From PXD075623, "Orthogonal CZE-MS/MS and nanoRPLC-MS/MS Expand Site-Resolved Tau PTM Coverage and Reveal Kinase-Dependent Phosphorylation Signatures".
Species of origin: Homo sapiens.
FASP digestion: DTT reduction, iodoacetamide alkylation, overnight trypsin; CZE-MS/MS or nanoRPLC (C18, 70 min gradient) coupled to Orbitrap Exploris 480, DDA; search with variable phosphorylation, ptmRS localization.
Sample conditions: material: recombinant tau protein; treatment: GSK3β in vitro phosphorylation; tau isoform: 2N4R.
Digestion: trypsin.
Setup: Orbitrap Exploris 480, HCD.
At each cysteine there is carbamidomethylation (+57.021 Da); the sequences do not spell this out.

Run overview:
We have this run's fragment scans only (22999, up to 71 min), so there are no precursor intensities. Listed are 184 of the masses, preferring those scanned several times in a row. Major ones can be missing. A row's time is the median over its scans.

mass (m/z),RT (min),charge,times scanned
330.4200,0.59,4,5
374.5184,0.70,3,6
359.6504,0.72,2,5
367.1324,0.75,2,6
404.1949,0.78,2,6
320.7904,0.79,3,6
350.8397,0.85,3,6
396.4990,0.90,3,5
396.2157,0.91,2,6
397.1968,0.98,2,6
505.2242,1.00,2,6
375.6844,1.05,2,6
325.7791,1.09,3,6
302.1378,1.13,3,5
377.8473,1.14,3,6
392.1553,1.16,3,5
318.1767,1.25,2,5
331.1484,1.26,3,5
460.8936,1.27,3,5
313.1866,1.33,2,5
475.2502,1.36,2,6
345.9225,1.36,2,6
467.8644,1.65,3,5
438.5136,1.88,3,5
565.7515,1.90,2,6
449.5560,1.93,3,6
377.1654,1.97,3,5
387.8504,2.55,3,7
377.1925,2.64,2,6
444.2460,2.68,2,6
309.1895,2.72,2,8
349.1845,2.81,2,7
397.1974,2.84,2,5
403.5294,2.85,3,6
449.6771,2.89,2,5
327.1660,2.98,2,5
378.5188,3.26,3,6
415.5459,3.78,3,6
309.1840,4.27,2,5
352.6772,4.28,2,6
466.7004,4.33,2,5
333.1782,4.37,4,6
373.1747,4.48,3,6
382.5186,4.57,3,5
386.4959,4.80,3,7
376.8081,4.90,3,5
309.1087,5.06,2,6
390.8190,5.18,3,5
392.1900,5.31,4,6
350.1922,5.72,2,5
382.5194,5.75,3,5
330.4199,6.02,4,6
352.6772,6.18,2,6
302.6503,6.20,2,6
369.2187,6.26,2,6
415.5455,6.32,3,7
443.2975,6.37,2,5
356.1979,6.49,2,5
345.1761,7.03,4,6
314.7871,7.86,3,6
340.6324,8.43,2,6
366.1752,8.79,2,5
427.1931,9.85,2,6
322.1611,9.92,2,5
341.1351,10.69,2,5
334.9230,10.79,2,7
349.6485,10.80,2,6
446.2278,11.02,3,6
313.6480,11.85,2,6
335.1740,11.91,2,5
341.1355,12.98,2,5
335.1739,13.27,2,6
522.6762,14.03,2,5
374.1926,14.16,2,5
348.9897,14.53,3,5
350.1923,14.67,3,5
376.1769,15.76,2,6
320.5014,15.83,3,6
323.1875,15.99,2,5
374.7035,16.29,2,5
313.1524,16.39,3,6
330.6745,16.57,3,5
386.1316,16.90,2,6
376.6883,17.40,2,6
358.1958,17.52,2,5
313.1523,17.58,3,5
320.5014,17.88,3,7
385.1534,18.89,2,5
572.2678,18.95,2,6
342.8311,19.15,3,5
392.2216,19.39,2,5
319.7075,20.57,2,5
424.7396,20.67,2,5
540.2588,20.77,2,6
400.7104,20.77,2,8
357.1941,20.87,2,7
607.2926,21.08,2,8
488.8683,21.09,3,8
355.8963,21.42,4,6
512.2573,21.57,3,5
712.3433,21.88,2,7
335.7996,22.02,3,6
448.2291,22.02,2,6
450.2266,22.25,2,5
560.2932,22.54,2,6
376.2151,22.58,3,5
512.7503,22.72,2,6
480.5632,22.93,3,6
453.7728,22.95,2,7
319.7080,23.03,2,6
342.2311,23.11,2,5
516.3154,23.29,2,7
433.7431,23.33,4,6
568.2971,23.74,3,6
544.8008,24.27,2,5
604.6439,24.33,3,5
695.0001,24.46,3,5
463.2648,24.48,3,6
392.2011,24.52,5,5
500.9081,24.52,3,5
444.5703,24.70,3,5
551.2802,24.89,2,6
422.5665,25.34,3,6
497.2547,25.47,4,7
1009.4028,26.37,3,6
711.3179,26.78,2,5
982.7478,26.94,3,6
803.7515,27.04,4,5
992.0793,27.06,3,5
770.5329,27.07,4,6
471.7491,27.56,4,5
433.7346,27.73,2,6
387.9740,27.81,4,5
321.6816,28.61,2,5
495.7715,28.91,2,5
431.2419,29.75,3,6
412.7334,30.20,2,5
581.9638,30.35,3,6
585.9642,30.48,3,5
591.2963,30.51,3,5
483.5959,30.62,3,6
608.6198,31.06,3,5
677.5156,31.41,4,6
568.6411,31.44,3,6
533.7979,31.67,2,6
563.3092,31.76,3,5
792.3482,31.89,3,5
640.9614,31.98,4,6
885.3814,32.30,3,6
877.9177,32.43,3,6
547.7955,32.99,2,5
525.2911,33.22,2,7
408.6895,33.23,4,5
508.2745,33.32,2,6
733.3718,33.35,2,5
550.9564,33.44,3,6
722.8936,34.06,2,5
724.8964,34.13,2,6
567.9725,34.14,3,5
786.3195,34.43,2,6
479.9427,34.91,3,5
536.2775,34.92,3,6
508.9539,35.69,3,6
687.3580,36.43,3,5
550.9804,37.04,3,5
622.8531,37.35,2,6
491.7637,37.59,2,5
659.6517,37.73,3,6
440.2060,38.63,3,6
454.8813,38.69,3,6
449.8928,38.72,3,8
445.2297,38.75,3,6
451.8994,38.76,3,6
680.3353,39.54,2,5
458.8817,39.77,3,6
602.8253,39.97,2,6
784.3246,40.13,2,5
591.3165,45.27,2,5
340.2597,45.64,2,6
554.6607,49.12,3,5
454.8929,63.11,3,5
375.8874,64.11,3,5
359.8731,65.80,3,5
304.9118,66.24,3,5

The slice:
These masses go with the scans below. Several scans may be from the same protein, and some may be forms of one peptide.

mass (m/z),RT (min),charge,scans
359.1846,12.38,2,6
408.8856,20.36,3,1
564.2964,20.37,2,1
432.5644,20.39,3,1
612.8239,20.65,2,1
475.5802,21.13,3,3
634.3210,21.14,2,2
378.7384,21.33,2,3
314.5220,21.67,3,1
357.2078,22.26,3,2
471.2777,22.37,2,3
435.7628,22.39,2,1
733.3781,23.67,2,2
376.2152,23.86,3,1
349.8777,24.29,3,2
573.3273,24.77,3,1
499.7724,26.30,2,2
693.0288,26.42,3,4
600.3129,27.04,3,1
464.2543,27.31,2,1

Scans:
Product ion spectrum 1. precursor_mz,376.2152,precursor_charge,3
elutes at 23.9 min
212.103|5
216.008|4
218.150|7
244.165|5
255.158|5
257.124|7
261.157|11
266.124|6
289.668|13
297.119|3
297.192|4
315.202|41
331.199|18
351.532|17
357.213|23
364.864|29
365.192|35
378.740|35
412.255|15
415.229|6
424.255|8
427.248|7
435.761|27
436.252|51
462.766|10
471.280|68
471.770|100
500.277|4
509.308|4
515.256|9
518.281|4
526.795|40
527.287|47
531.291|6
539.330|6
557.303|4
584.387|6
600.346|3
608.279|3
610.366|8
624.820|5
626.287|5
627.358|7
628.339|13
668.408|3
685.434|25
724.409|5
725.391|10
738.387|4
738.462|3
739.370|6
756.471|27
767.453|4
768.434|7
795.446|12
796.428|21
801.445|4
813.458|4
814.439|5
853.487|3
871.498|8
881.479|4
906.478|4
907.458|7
Fragment matches: 218.150 is y2; 257.124 is b3; 297.192 is y3-H2O; 315.202 is y3; 378.740 is y7(2+); 427.248 is y8-NH3(2+); 435.761 is y8(2+); 462.766 is y9-NH3(2+); 471.280 is y9(2+); 526.795 is y10-NH3(2+); 584.387 is y5; 668.408 is y6-NH3; 685.434 is y6; 738.462 is y7-H2O; 756.471 is y7; 853.487 is y8-NH3
Rank 1: GQANATRIPAK 99%
Source protein: Microtubule-associated protein tau (MAPT, P10636)

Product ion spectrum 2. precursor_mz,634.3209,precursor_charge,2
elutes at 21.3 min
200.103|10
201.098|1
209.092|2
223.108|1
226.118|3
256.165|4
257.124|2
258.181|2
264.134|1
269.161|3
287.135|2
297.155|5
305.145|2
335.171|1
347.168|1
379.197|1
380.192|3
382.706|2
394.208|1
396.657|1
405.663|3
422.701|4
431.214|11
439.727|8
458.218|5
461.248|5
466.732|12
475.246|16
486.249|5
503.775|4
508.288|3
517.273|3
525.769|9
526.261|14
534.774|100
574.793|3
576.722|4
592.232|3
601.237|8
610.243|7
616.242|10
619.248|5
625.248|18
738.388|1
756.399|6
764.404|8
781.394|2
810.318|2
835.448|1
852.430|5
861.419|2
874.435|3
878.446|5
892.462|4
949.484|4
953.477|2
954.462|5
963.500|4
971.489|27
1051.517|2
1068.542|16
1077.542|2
Fragment matches: 200.103 is b3; 257.124 is int(GQA); 269.161 is a4; 287.135 is y3-H2O; 297.155 is b4; 305.145 is y3; 380.192 is int(PPGQ); 382.706 is b9(2+); 394.208 is b5; 486.249 is y10(2+); 508.288 is int(PPGQK); 525.769 is y11-H2O(2+); 526.261 is y11-NH3(2+); 534.774 is y11(2+); 574.793 is b13(2+); 764.404 is b9; 874.435 is y9; 892.462 is b10; 953.477 is y10-H2O; 954.462 is y10-NH3; 963.500 is b11; 971.489 is y10; 1051.517 is y11-NH3; 1068.542 is y11; 1077.542 is b12
Rank 1: GAAPPGQKGQANAT 99%
Source protein: Microtubule-associated protein tau (MAPT, P10636)

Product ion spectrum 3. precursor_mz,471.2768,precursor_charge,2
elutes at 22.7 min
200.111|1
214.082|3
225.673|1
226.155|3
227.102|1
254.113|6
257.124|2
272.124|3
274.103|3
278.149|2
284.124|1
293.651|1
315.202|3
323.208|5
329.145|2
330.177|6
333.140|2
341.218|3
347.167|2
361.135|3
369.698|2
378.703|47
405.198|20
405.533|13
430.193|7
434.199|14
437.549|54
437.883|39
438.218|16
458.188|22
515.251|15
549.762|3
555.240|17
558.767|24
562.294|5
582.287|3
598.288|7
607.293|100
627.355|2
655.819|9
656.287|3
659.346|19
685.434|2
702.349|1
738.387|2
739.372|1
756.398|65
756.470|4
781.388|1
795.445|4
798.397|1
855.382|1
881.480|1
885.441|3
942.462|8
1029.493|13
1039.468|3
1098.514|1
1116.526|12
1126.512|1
Fragment matches: 257.124 is b3; 315.202 is y3; 627.355 is b6; 685.434 is y6; 756.470 is y7; 795.445 is b8
Rank 1: ANATRIPAK 30%
Source protein: Microtubule-associated protein tau (MAPT, P10636), if the peptide is right

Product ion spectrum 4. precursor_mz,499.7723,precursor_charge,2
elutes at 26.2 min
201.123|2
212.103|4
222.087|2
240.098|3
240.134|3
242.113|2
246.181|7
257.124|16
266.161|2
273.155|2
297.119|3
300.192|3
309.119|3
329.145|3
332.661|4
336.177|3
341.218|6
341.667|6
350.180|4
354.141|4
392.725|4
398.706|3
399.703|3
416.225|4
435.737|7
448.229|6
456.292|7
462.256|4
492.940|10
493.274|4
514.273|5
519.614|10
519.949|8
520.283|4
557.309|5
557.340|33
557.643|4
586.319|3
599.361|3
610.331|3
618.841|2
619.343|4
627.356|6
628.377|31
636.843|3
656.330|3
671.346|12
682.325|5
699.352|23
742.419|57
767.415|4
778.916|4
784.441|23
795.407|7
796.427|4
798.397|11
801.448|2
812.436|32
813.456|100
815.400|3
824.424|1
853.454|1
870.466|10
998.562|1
Compared with scan 1, the neutral mass is about 128.09 Da lighter. The peaks in common include scan 1's b3. Shifted by that mass: scan 1's y5 to 456.292 (y4 here), y6 to 557.340 (y5 here), y7 to 628.377 (y6 here).
Fragment matches: 240.098 is b3-NH3; 257.124 is b3; 300.192 is y3; 341.667 is b7-NH3(2+); 350.180 is b7(2+); 354.141 is b4-NH3; 456.292 is y4; 462.256 is y9-H2O(2+); 557.340 is y5; 628.377 is y6; 682.325 is b7-NH3; 699.352 is b7; 742.419 is y7; 784.441 is a8; 795.407 is b8-NH3; 796.427 is y8-NH3; 812.436 is b8; 813.456 is y8
Rank 1: GQANATRIPA 99%
Source protein: Microtubule-associated protein tau (MAPT, P10636)

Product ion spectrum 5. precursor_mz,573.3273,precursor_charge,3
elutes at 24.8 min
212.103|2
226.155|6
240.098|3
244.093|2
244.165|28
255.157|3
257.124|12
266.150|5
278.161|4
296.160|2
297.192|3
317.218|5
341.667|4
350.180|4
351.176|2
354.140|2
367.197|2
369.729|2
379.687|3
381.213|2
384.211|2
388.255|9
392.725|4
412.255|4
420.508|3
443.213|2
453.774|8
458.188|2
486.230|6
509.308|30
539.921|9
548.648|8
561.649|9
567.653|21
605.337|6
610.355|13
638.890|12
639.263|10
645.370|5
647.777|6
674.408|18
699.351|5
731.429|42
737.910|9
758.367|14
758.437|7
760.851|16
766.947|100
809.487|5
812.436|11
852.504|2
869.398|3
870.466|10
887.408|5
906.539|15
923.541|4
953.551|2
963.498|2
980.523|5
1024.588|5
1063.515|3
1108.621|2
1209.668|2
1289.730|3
Relative to scan 1, this peptide measures about 591.34 Da heavier. Recurring here: that scan's b3. Moved by the same mass, divided by the ion's charge: that scan's y2 to 809.487 (y8 here), y3 to 906.539 (y9 here), y7(2+) to 674.408 (y13(2+) here), y8(2+) to 731.429 (y14(2+) here), y9(2+) to 766.947 (y15(2+) here).
Fragment matches: 226.155 is y2-H2O; 240.098 is b3-NH3; 244.165 is y2; 255.157 is y5(2+); 257.124 is b3; 266.150 is int(PPA); 296.160 is int(TPP); 297.192 is y3-H2O; 341.667 is b7-NH3(2+); 350.180 is b7(2+); 354.140 is b4-NH3; 367.197 is int(TPPA); 369.729 is y7(2+); 412.255 is y4; 453.774 is y9(2+); 509.308 is y5; 567.653 is prec-NH3(3+); 605.337 is b12(2+); 610.355 is y6; 638.890 is y12(2+); 674.408 is y13(2+); 699.351 is b7; 731.429 is y14(2+); 737.910 is b15(2+); 758.437 is y15-NH3(2+); 766.947 is y15(2+); 809.487 is y8; 812.436 is b8; 906.539 is y9; 963.498 is b10-NH3; 980.523 is b10; 1108.621 is b11; 1209.668 is b12
Rank 1: GQANATRIPAKTPPAPK 99%
Source protein: Microtubule-associated protein tau (MAPT, P10636)

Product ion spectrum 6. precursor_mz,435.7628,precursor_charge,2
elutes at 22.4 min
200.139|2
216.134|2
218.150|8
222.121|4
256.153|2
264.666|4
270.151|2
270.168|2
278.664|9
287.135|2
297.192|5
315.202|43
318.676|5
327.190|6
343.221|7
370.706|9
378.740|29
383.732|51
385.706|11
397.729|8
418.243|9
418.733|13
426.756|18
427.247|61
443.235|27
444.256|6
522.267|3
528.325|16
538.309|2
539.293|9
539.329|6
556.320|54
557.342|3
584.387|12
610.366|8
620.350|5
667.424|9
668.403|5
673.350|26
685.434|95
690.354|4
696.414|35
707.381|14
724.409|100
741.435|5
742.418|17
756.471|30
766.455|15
Compared with scan 1, the neutral mass is about 256.11 Da lighter. The peaks in common include scan 1's y2, y3, y5, y6, y7 and y7(2+). Shifted by that mass, divided by the ion's charge: scan 1's y9(2+) to 343.221 (y6(2+) here).
Fragment matches: 200.139 is y2-H2O; 218.150 is y2; 222.121 is b4(2+); 270.151 is b5-NH3(2+); 278.664 is b5(2+); 287.135 is b3; 297.192 is y3-H2O; 315.202 is y3; 318.676 is b6-NH3(2+); 327.190 is b6(2+); 343.221 is y6(2+); 378.740 is y7(2+); 426.756 is prec-H2O(2+); 427.247 is prec-NH3(2+); 443.235 is b4; 528.325 is a5; 538.309 is b5-H2O; 539.293 is b5-NH3; 556.320 is b5; 584.387 is y5; 667.424 is y6-H2O; 668.403 is y6-NH3; 685.434 is y6; 696.414 is a7; 707.381 is b7-NH3; 724.409 is b7; 756.471 is y7
Rank 1: NATRIPAK 99%
Source protein: Microtubule-associated protein tau (MAPT, P10636)

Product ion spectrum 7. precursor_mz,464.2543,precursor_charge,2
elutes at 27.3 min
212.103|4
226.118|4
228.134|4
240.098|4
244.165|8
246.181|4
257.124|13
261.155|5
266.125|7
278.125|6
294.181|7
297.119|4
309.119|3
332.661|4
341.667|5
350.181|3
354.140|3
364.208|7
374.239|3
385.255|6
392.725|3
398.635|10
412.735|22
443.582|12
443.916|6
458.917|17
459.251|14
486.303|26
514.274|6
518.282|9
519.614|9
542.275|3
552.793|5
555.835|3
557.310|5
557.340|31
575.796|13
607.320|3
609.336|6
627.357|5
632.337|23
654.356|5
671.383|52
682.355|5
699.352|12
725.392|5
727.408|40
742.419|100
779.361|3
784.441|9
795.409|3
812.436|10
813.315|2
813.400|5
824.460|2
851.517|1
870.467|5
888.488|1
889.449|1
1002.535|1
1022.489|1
Against scan 4, this peptide measures about 71.04 Da lighter. Recurring here: that scan's b3, b7, b7(2+) and b8. Shifted by that mass: scan 4's y4 to 385.255 (y3 here), y5 to 486.303 (y4 here), y6 to 557.340 (y5 here), y7 to 671.383 (y6 here), y8 to 742.419 (y7 here).
Fragment matches: 240.098 is b3-NH3; 257.124 is b3; 341.667 is b7-NH3(2+); 350.181 is b7(2+); 354.140 is b4-NH3; 385.255 is y3; 486.303 is y4; 557.340 is y5; 654.356 is y6-NH3; 671.383 is y6; 699.352 is b7; 725.392 is y7-NH3; 742.419 is y7; 784.441 is a8; 795.409 is b8-NH3; 812.436 is b8
Rank 1: GQANATRIP 99%
Source protein: Microtubule-associated protein tau (MAPT, P10636)

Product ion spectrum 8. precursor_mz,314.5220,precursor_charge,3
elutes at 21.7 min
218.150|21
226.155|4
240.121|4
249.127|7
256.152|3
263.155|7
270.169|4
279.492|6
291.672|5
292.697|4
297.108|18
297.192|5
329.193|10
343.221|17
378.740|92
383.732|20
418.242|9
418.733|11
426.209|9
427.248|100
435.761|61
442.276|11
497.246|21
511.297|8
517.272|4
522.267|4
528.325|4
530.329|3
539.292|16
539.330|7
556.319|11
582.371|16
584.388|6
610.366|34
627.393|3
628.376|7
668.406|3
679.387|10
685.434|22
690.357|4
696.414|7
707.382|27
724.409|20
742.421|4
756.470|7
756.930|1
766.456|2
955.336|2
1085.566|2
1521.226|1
Against scan 6, this peptide measures about 71.03 Da heavier. The peaks in common include scan 6's y2, y5, y6, y6(2+), y7 and y7(2+).
Fragment matches: 218.150 is y2; 249.127 is b5-NH3(2+); 292.697 is y5(2+); 297.192 is y3-H2O; 329.193 is int(ATR); 343.221 is y6(2+); 378.740 is y7(2+); 427.248 is y8-NH3(2+); 435.761 is y8(2+); 442.276 is int(ATRI); 497.246 is b5-NH3; 584.388 is y5; 668.406 is y6-NH3; 685.434 is y6; 696.414 is a7; 707.382 is b7-NH3; 724.409 is b7; 756.470 is y7
Rank 1: ANATRIPAK 99%
Source protein: Microtubule-associated protein tau (MAPT, P10636)

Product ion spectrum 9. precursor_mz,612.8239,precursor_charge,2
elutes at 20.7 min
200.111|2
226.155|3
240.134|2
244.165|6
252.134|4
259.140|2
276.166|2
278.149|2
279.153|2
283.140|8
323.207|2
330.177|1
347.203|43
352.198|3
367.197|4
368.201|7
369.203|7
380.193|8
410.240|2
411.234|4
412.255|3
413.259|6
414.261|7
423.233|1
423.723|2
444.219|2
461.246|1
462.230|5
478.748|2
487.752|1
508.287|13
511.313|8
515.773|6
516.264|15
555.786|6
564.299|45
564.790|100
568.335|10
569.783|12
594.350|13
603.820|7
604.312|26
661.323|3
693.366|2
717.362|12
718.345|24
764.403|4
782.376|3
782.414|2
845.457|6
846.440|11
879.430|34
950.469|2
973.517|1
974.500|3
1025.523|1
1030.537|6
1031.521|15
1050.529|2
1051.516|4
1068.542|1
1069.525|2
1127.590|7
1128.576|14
Fragment matches: 252.134 is b3; 259.140 is y2-NH3; 276.166 is y2; 283.140 is int(PGQ); 330.177 is y3-NH3; 347.203 is y3; 352.198 is a4; 380.193 is b4; 411.234 is int(PGQK); 423.233 is y8(2+); 444.219 is y4-NH3; 461.246 is y4; 478.748 is y9-NH3(2+); 508.287 is b5; 515.773 is y10(2+); 555.786 is y11-NH3(2+); 564.299 is y11(2+); 603.820 is prec-H2O(2+); 604.312 is prec-NH3(2+); 693.366 is b7; 717.362 is y7; 764.403 is b8; 845.457 is y8; 973.517 is y9; 1030.537 is y10; 1050.529 is b11; 1127.590 is y11
Rank 1: PPGQKGQANATR 99%
Source protein: Microtubule-associated protein tau (MAPT, P10636)

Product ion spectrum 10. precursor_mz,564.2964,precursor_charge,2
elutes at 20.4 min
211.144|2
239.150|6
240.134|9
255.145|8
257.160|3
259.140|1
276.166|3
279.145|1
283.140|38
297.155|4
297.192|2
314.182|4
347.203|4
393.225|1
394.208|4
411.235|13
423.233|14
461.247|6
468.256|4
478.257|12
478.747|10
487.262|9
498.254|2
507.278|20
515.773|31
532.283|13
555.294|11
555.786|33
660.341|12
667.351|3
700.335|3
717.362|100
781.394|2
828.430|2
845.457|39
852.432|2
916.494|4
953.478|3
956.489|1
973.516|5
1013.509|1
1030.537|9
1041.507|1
Relative to scan 9, this peptide measures about 97.06 Da lighter. Shared peaks include scan 9's y3, y4, y7, y8, y8(2+), y9, y10 and y10(2+). Shifted by that mass: that scan's b4 to 283.140 (b3 here), b5 to 411.235 (b4 here), b8 to 667.351 (b7 here), b11 to 953.478 (b10 here).
Fragment matches: 255.145 is a3; 257.160 is int(QK); 259.140 is y2-NH3; 276.166 is y2; 283.140 is b3; 314.182 is int(GQK); 347.203 is y3; 393.225 is b4-H2O; 394.208 is b4-NH3; 411.235 is b4; 423.233 is y8(2+); 461.247 is y4; 468.256 is b5; 478.257 is y9-H2O(2+); 478.747 is y9-NH3(2+); 487.262 is y9(2+); 515.773 is y10(2+); 532.283 is y5; 555.294 is prec-H2O(2+); 555.786 is prec-NH3(2+); 660.341 is y6; 667.351 is b7; 700.335 is y7-NH3; 717.362 is y7; 781.394 is b8; 828.430 is y8-NH3; 845.457 is y8; 852.432 is b9; 953.478 is b10; 956.489 is y9-NH3; 973.516 is y9; 1013.509 is y10-NH3; 1030.537 is y10
Rank 1: PGQKGQANATR 99%
Source protein: Microtubule-associated protein tau (MAPT, P10636)

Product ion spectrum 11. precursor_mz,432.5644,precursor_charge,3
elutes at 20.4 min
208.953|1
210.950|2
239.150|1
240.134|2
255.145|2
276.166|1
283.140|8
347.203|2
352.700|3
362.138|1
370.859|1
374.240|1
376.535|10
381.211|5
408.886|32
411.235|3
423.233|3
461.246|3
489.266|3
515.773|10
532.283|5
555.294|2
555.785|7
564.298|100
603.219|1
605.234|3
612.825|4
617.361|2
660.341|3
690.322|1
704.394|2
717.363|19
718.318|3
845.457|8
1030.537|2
Compared with scan 9, the neutral mass is about 71.04 Da heavier. Recurring here: that scan's y3, y4, y7, y8, y8(2+), y10, y10(2+) and y11(2+).
Fragment matches: 276.166 is y2; 283.140 is int(PGQ); 347.203 is y3; 376.535 is y11(3+); 408.886 is y12(3+); 411.235 is int(PGQK); 423.233 is y8(2+); 461.246 is y4; 515.773 is y10(2+); 532.283 is y5; 555.294 is y11-H2O(2+); 555.785 is y11-NH3(2+); 564.298 is y11(2+); 612.825 is y12(2+); 660.341 is y6; 717.363 is y7; 845.457 is y8; 1030.537 is y10
Rank 1: APPGQKGQANATR 99%
Source protein: Microtubule-associated protein tau (MAPT, P10636)

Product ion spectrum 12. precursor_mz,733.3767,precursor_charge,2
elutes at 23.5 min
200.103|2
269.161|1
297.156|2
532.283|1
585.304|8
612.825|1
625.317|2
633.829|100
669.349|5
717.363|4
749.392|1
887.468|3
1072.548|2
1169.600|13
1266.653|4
Relative to scan 2, this peptide measures about 198.11 Da heavier. The peaks in common include that scan's b3 and b4. Shifted by that mass, divided by the ion's charge: that scan's y9 to 1072.548 (y10 here), y10 to 1169.600 (y11 here), y10(2+) to 585.304 (y11(2+) here), y11 to 1266.653 (y12 here), y11(2+) to 633.829 (y12(2+) here).
Fragment matches: 200.103 is b3; 269.161 is a4; 297.156 is b4; 532.283 is y5; 585.304 is y11(2+); 625.317 is y12-NH3(2+); 633.829 is y12(2+); 669.349 is y13(2+); 717.363 is y7; 749.392 is b8; 887.468 is y8; 1072.548 is y10; 1169.600 is y11; 1266.653 is y12
Rank 1: GAAPPGQK[+42.0106]GQANATR 90%
Source protein: Microtubule-associated protein tau (MAPT, P10636)

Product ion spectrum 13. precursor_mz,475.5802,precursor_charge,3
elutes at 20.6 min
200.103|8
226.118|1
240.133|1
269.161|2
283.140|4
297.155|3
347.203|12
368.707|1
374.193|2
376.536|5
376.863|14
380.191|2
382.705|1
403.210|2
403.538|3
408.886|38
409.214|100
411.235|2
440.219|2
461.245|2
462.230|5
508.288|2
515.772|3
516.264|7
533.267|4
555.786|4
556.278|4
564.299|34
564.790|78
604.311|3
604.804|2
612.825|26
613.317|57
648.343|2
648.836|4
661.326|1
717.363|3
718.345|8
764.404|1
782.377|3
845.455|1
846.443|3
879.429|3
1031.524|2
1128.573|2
Against scan 12, the neutral mass is about 41.02 Da lighter. The peaks in common include that scan's b3 and b4. Moved by the same mass, divided by the ion's charge: that scan's y8 to 846.443, y10 to 1031.524, y11 to 1128.573, y11(2+) to 564.790, y12(2+) to 613.317.
Fragment matches: 200.103 is b3; 240.133 is int(AAP); 269.161 is a4; 283.140 is int(PGQ); 297.155 is b4; 347.203 is y3; 374.193 is b9-NH3(2+); 380.191 is int(PPGQ); 382.705 is b9(2+); 409.214 is y12(3+); 411.235 is int(PGQK); 462.230 is y4; 508.288 is int(PPGQK); 516.264 is y10(2+); 533.267 is y5; 555.786 is y11-H2O(2+); 556.278 is y11-NH3(2+); 564.790 is y11(2+); 604.311 is y12-H2O(2+); 604.804 is y12-NH3(2+); 613.317 is y12(2+); 648.836 is y13(2+); 661.326 is y6; 718.345 is y7; 764.404 is b9; 846.443 is y8; 1031.524 is y10; 1128.573 is y11
Rank 1: GAAPPGQKGQAN[+0.9840]ATR 98%
Source protein: Microtubule-associated protein tau (MAPT, P10636)

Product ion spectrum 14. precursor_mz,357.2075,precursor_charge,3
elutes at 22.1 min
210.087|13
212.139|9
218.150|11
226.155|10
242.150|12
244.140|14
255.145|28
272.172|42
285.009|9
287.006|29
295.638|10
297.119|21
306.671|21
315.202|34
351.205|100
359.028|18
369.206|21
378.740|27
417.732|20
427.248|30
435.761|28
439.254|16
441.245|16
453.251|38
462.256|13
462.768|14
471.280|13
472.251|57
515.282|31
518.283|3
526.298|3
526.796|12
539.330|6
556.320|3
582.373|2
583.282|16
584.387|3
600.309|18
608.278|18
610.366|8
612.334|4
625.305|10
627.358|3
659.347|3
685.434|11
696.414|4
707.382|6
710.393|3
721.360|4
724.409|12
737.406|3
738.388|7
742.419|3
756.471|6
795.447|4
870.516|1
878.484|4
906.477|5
Against scan 1, the neutral mass is about 57.02 Da lighter. The peaks in common include that scan's y2, y3, y5, y6, y7, y7(2+), y8(2+) and y9(2+).
Fragment matches: 218.150 is y2; 297.119 is b3-NH3; 315.202 is y3; 351.205 is prec-H2O(3+); 369.206 is b7-H2O(2+); 378.740 is y7(2+); 417.732 is b8-H2O(2+); 427.248 is y8-NH3(2+); 435.761 is y8(2+); 453.251 is b9-H2O(2+); 462.256 is b9(2+); 462.768 is y9-NH3(2+); 471.280 is y9(2+); 584.387 is y5; 625.305 is b6-NH3; 685.434 is y6; 737.406 is b7-H2O; 738.388 is b7-NH3; 756.471 is y7; 870.516 is y8; 906.477 is b9-NH3
Rank 1: QANATRIPAK 99%
Source protein: Microtubule-associated protein tau (MAPT, P10636)

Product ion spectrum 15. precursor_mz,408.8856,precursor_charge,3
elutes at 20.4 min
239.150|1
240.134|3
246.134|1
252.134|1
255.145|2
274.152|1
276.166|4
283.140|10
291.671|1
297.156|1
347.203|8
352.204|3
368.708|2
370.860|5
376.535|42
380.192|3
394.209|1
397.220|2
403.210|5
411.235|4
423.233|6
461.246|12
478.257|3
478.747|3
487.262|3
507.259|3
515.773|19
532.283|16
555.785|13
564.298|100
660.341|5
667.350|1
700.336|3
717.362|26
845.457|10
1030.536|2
The same neutral mass as scan 9, in a different charge state and at about the same time. The peaks in common include that scan's y3, y4, y7, y8, y8(2+), y10, y10(2+) and y11(2+).
Fragment matches: 246.134 is b5-NH3(2+); 252.134 is b3; 274.152 is b6-H2O(2+); 276.166 is y2; 283.140 is int(PGQ); 347.203 is y3; 376.535 is y11(3+); 380.192 is b4; 403.210 is prec-NH3(3+); 411.235 is int(PGQK); 423.233 is y8(2+); 461.246 is y4; 478.257 is y9-H2O(2+); 478.747 is y9-NH3(2+); 487.262 is y9(2+); 507.259 is y10-NH3(2+); 515.773 is y10(2+); 532.283 is y5; 555.785 is y11-NH3(2+); 564.298 is y11(2+); 660.341 is y6; 700.336 is y7-NH3; 717.362 is y7; 845.457 is y8; 1030.536 is y10
Rank 1: PPGQKGQANATR 99%
Source protein: Microtubule-associated protein tau (MAPT, P10636)

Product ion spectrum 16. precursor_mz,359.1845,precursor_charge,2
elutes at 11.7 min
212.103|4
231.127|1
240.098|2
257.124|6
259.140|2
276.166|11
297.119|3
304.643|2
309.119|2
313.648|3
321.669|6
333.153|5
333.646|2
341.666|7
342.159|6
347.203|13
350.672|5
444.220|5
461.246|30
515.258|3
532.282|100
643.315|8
Relative to scan 7, this peptide measures about 210.14 Da lighter. Shared peaks include that scan's b3. Shifted by that mass: scan 7's y4 to 276.166 (y2 here), y5 to 347.203 (y3 here), y6 to 461.246 (y4 here), y7 to 532.282 (y5 here).
Fragment matches: 231.127 is y4(2+); 240.098 is b3-NH3; 257.124 is b3; 259.140 is y2-NH3; 276.166 is y2; 321.669 is y6-H2O(2+); 347.203 is y3; 350.672 is prec-NH3(2+); 444.220 is y4-NH3; 461.246 is y4; 515.258 is y5-NH3; 532.282 is y5; 643.315 is y6-NH3
Rank 1: GQANATR 99%
Source protein: Microtubule-associated protein tau (MAPT, P10636)

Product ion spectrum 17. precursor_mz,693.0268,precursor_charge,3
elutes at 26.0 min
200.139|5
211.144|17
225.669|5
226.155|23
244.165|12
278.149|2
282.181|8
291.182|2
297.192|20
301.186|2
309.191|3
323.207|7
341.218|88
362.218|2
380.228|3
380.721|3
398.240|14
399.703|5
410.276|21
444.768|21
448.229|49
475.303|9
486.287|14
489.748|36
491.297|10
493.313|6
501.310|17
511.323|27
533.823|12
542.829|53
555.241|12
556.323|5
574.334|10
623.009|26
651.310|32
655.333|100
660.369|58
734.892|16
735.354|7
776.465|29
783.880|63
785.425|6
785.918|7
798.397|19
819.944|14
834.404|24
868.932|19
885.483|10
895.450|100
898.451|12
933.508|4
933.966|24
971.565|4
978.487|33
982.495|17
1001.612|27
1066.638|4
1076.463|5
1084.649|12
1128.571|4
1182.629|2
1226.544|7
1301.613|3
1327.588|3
Fragment matches: 200.139 is int(AK); 211.144 is b2; 226.155 is y2-H2O; 244.165 is y2; 282.181 is b3; 297.192 is int(PAK); 301.186 is int(AKT); 323.207 is y3-H2O; 341.218 is y3; 398.240 is int(PAKT); 399.703 is y8(2+); 410.276 is b4; 448.229 is y9(2+); 489.748 is y10-H3PO4(2+); 491.297 is int(PPAPK); 493.313 is b5-H2O; 501.310 is b10(2+); 511.323 is b5; 542.829 is b11-H3PO4(2+); 555.241 is int(PPSSGE); 651.310 is y12(2+); 655.333 is y19(3+); 660.369 is prec-H3PO4(3+); 734.892 is y15-H3PO4(2+); 735.354 is y14(2+); 776.465 is b8; 783.880 is y15(2+); 798.397 is y8; 819.944 is b17-H3PO4(2+); 834.404 is y16(2+); 868.932 is b17(2+); 895.450 is y9; 898.451 is y17(2+); 933.508 is y19-H3PO4(2+); 933.966 is y18(2+); 978.487 is y10-H3PO4; 982.495 is y19(2+); 1001.612 is b10; 1076.463 is y10; 1084.649 is b11-H3PO4; 1182.629 is b11; 1301.613 is y12
Rank 1: IPAKTPPAPKT[+79.9663]PPSSGEPPK 99%
Source protein: Microtubule-associated protein tau (MAPT, P10636)

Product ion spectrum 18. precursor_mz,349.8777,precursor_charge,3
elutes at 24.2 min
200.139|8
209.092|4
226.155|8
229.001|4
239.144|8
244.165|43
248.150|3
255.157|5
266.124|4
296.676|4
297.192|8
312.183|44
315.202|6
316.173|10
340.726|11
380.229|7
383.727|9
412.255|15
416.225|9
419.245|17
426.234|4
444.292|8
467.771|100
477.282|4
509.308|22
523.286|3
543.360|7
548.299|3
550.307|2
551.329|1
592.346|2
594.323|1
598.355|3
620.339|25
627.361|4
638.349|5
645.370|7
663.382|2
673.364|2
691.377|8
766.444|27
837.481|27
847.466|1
Against scan 5, the neutral mass is about 670.35 Da lighter. The peaks in common include that scan's y2, y4, y5 and y5(2+).
Fragment matches: 200.139 is int(AK); 226.155 is y2-H2O; 244.165 is y2; 255.157 is y5(2+); 297.192 is y3-H2O; 312.183 is y9(3+); 315.202 is y3; 383.727 is y7(2+); 412.255 is y4; 419.245 is y8(2+); 426.234 is int(PAKT[+27.9949]); 467.771 is y9(2+); 509.308 is y5; 523.286 is int(PAKT[+27.9949]P); 620.339 is y6-H2O; 638.349 is y6; 766.444 is y7; 837.481 is y8
Rank 1: IPAKT[+27.9949]PPAPK 90%
Source protein: Microtubule-associated protein tau (MAPT, P10636)

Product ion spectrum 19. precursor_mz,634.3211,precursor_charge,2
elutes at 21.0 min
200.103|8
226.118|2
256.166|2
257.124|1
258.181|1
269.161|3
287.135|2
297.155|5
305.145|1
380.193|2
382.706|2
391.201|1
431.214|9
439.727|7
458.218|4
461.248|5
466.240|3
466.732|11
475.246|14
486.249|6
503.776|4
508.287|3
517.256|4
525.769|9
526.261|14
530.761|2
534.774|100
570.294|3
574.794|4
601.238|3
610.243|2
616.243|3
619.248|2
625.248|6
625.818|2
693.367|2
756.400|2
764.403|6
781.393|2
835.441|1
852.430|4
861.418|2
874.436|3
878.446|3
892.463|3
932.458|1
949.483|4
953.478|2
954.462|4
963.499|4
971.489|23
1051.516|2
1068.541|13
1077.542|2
The same precursor as scan 2 and at about the same time. Recurring here: that scan's b12, b13(2+), y3, y9, y10, y10(2+), y11 and y11(2+).
Fragment matches: 200.103 is b3; 257.124 is int(GQA); 269.161 is a4; 287.135 is y3-H2O; 297.155 is b4; 305.145 is y3; 380.193 is int(PPGQ); 382.706 is b9(2+); 486.249 is y10(2+); 508.287 is int(PPGQK); 525.769 is y11-H2O(2+); 526.261 is y11-NH3(2+); 530.761 is b12-NH3(2+); 534.774 is y11(2+); 570.294 is y12(2+); 574.794 is b13(2+); 764.403 is b9; 874.436 is y9; 892.463 is b10; 953.478 is y10-H2O; 954.462 is y10-NH3; 963.499 is b11; 971.489 is y10; 1051.516 is y11-NH3; 1068.541 is y11; 1077.542 is b12
Rank 1: GAAPPGQKGQANAT 99%
Source protein: Microtubule-associated protein tau (MAPT, P10636)

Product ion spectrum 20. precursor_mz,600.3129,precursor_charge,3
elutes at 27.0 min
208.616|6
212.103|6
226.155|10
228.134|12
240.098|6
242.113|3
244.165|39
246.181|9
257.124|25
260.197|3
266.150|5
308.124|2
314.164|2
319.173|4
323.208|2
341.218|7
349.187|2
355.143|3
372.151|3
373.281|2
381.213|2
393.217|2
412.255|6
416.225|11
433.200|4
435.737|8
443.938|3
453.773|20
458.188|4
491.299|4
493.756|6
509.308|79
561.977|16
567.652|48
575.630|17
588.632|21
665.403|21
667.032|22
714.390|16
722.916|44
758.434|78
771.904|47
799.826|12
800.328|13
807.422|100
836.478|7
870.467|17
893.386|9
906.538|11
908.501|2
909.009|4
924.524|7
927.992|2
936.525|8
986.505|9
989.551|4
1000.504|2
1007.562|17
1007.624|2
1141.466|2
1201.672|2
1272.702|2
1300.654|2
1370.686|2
Relative to scan 5, this peptide measures about 80.96 Da heavier. Recurring here: that scan's b3, y2, y4, y5, y9 and y9(2+). Moved by the same mass, divided by the ion's charge: that scan's b8 to 893.386, y14(2+) to 771.904, y15(2+) to 807.422.
Fragment matches: 226.155 is y2-H2O; 240.098 is b3-NH3; 244.165 is y2; 257.124 is b3; 266.150 is int(PPA); 372.151 is b4; 412.255 is y4; 453.773 is y9(2+); 509.308 is y5; 567.652 is prec-H3PO4(3+); 665.403 is y13-H3PO4(2+); 714.390 is y13(2+); 722.916 is y14-H3PO4(2+); 758.434 is y15-H3PO4(2+); 771.904 is y14(2+); 807.422 is y15(2+); 893.386 is b8; 906.538 is y9
Rank 1: GQAN[+0.9840]AT[+79.9663]RIPAKTPPAPK 80%
Source protein: Microtubule-associated protein tau (MAPT, P10636), if the peptide is right

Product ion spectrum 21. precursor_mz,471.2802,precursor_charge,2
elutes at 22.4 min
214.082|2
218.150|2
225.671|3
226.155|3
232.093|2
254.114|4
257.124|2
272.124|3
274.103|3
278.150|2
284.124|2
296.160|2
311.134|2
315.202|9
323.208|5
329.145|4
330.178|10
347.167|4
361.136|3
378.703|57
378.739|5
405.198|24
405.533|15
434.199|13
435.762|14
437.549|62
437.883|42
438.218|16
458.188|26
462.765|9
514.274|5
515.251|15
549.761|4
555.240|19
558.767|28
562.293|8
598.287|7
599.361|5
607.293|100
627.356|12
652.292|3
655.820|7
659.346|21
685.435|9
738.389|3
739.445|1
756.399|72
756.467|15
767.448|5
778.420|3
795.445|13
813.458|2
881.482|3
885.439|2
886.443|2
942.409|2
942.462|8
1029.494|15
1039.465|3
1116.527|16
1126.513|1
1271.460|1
The same neutral mass as scan 8, in a different charge state. Recurring here: scan 8's y2, y6, y7, y7(2+) and y8(2+).
Fragment matches: 218.150 is y2; 257.124 is b3; 315.202 is y3; 378.739 is y7(2+); 435.762 is y8(2+); 462.765 is prec-NH3(2+); 514.274 is b5; 599.361 is a6; 627.356 is b6; 685.435 is y6; 739.445 is y7-NH3; 756.467 is y7; 767.448 is a8; 778.420 is b8-NH3; 795.445 is b8
Rank 1: ANATRIPAK 90%
Source protein: Microtubule-associated protein tau (MAPT, P10636)

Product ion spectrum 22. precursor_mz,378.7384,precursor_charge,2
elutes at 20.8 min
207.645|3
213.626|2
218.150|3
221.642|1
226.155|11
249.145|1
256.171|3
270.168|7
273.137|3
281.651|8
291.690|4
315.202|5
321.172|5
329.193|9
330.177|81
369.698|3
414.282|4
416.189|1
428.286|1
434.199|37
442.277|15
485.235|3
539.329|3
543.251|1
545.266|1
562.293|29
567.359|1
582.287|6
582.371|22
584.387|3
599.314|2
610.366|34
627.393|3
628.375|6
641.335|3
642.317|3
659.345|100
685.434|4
Against scan 6, this peptide measures about 114.05 Da lighter. The peaks in common include scan 6's y2, y3, y5 and y6. Moved by the same mass, divided by the ion's charge: scan 6's b4 to 329.193 (b3 here), b5 to 442.277 (b4 here), b5(2+) to 221.642 (b4(2+) here), b6(2+) to 270.168 (b5(2+) here), b7 to 610.366 (b6 here).
Fragment matches: 218.150 is y2; 221.642 is b4(2+); 270.168 is b5(2+); 315.202 is y3; 329.193 is b3; 414.282 is a4; 428.286 is y4; 442.277 is b4; 539.329 is b5; 567.359 is y5-NH3; 582.371 is a6; 584.387 is y5; 610.366 is b6; 685.434 is y6
Rank 1: ATRIPAK 99%
Source protein: Microtubule-associated protein tau (MAPT, P10636)

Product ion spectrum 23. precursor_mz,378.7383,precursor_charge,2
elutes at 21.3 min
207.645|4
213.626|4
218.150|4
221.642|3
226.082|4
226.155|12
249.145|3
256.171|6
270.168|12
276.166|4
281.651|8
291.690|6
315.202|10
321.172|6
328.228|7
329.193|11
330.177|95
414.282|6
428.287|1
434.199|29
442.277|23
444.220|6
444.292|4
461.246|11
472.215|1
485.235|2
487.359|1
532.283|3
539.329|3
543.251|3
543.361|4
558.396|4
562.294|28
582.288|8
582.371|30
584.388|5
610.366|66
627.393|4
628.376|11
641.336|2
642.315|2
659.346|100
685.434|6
Same precursor as scan 22. The peaks in common include scan 22's b5, b5(2+), b6, y2, y3, y4, y5 and y6.
Fragment matches: 218.150 is y2; 221.642 is b4(2+); 270.168 is b5(2+); 315.202 is y3; 329.193 is b3; 414.282 is a4; 428.287 is y4; 442.277 is b4; 539.329 is b5; 582.371 is a6; 584.388 is y5; 610.366 is b6; 685.434 is y6
Rank 1: ATRIPAK 99%
Source protein: Microtubule-associated protein tau (MAPT, P10636)

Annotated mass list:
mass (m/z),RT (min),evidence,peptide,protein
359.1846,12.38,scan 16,GQANATR,MAPT
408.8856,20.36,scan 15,PPGQKGQANATR,MAPT
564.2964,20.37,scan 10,PGQKGQANATR,MAPT
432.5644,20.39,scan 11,APPGQKGQANATR,MAPT
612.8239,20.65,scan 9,PPGQKGQANATR,MAPT
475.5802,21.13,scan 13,GAAPPGQKGQAN[+0.9840]ATR,MAPT
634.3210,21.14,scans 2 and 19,GAAPPGQKGQANAT,MAPT
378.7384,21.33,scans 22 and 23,ATRIPAK,MAPT
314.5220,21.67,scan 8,ANATRIPAK,MAPT
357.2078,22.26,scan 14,QANATRIPAK,MAPT
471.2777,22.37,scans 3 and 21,ANATRIPAK,MAPT
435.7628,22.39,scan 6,NATRIPAK,MAPT
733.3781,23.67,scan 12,GAAPPGQK[+42.0106]GQANATR,MAPT
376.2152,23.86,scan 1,GQANATRIPAK,MAPT
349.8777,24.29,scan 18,IPAKT[+27.9949]PPAPK,MAPT
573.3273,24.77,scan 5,GQANATRIPAKTPPAPK,MAPT
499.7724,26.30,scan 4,GQANATRIPA,MAPT
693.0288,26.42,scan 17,IPAKTPPAPKT[+79.9663]PPSSGEPPK,MAPT
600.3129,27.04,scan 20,GQAN[+0.9840]AT[+79.9663]RIPAKTPPAPK (uncertain),"MAPT, if the peptide is right"
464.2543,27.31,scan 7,GQANATRIP,MAPT

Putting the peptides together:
- Scans 1, 2, 4, 5, 6, 7, 8, 9, 10, 11, 12, 13, 14, 15, 16, 17, 18, 19, 21, 22 and 23: 16 peptides of Microtubule-associated protein tau (MAPT, P10636). These scans cover residues 473-507 of its 758 residues. Scans 3 and 20 may belong here too.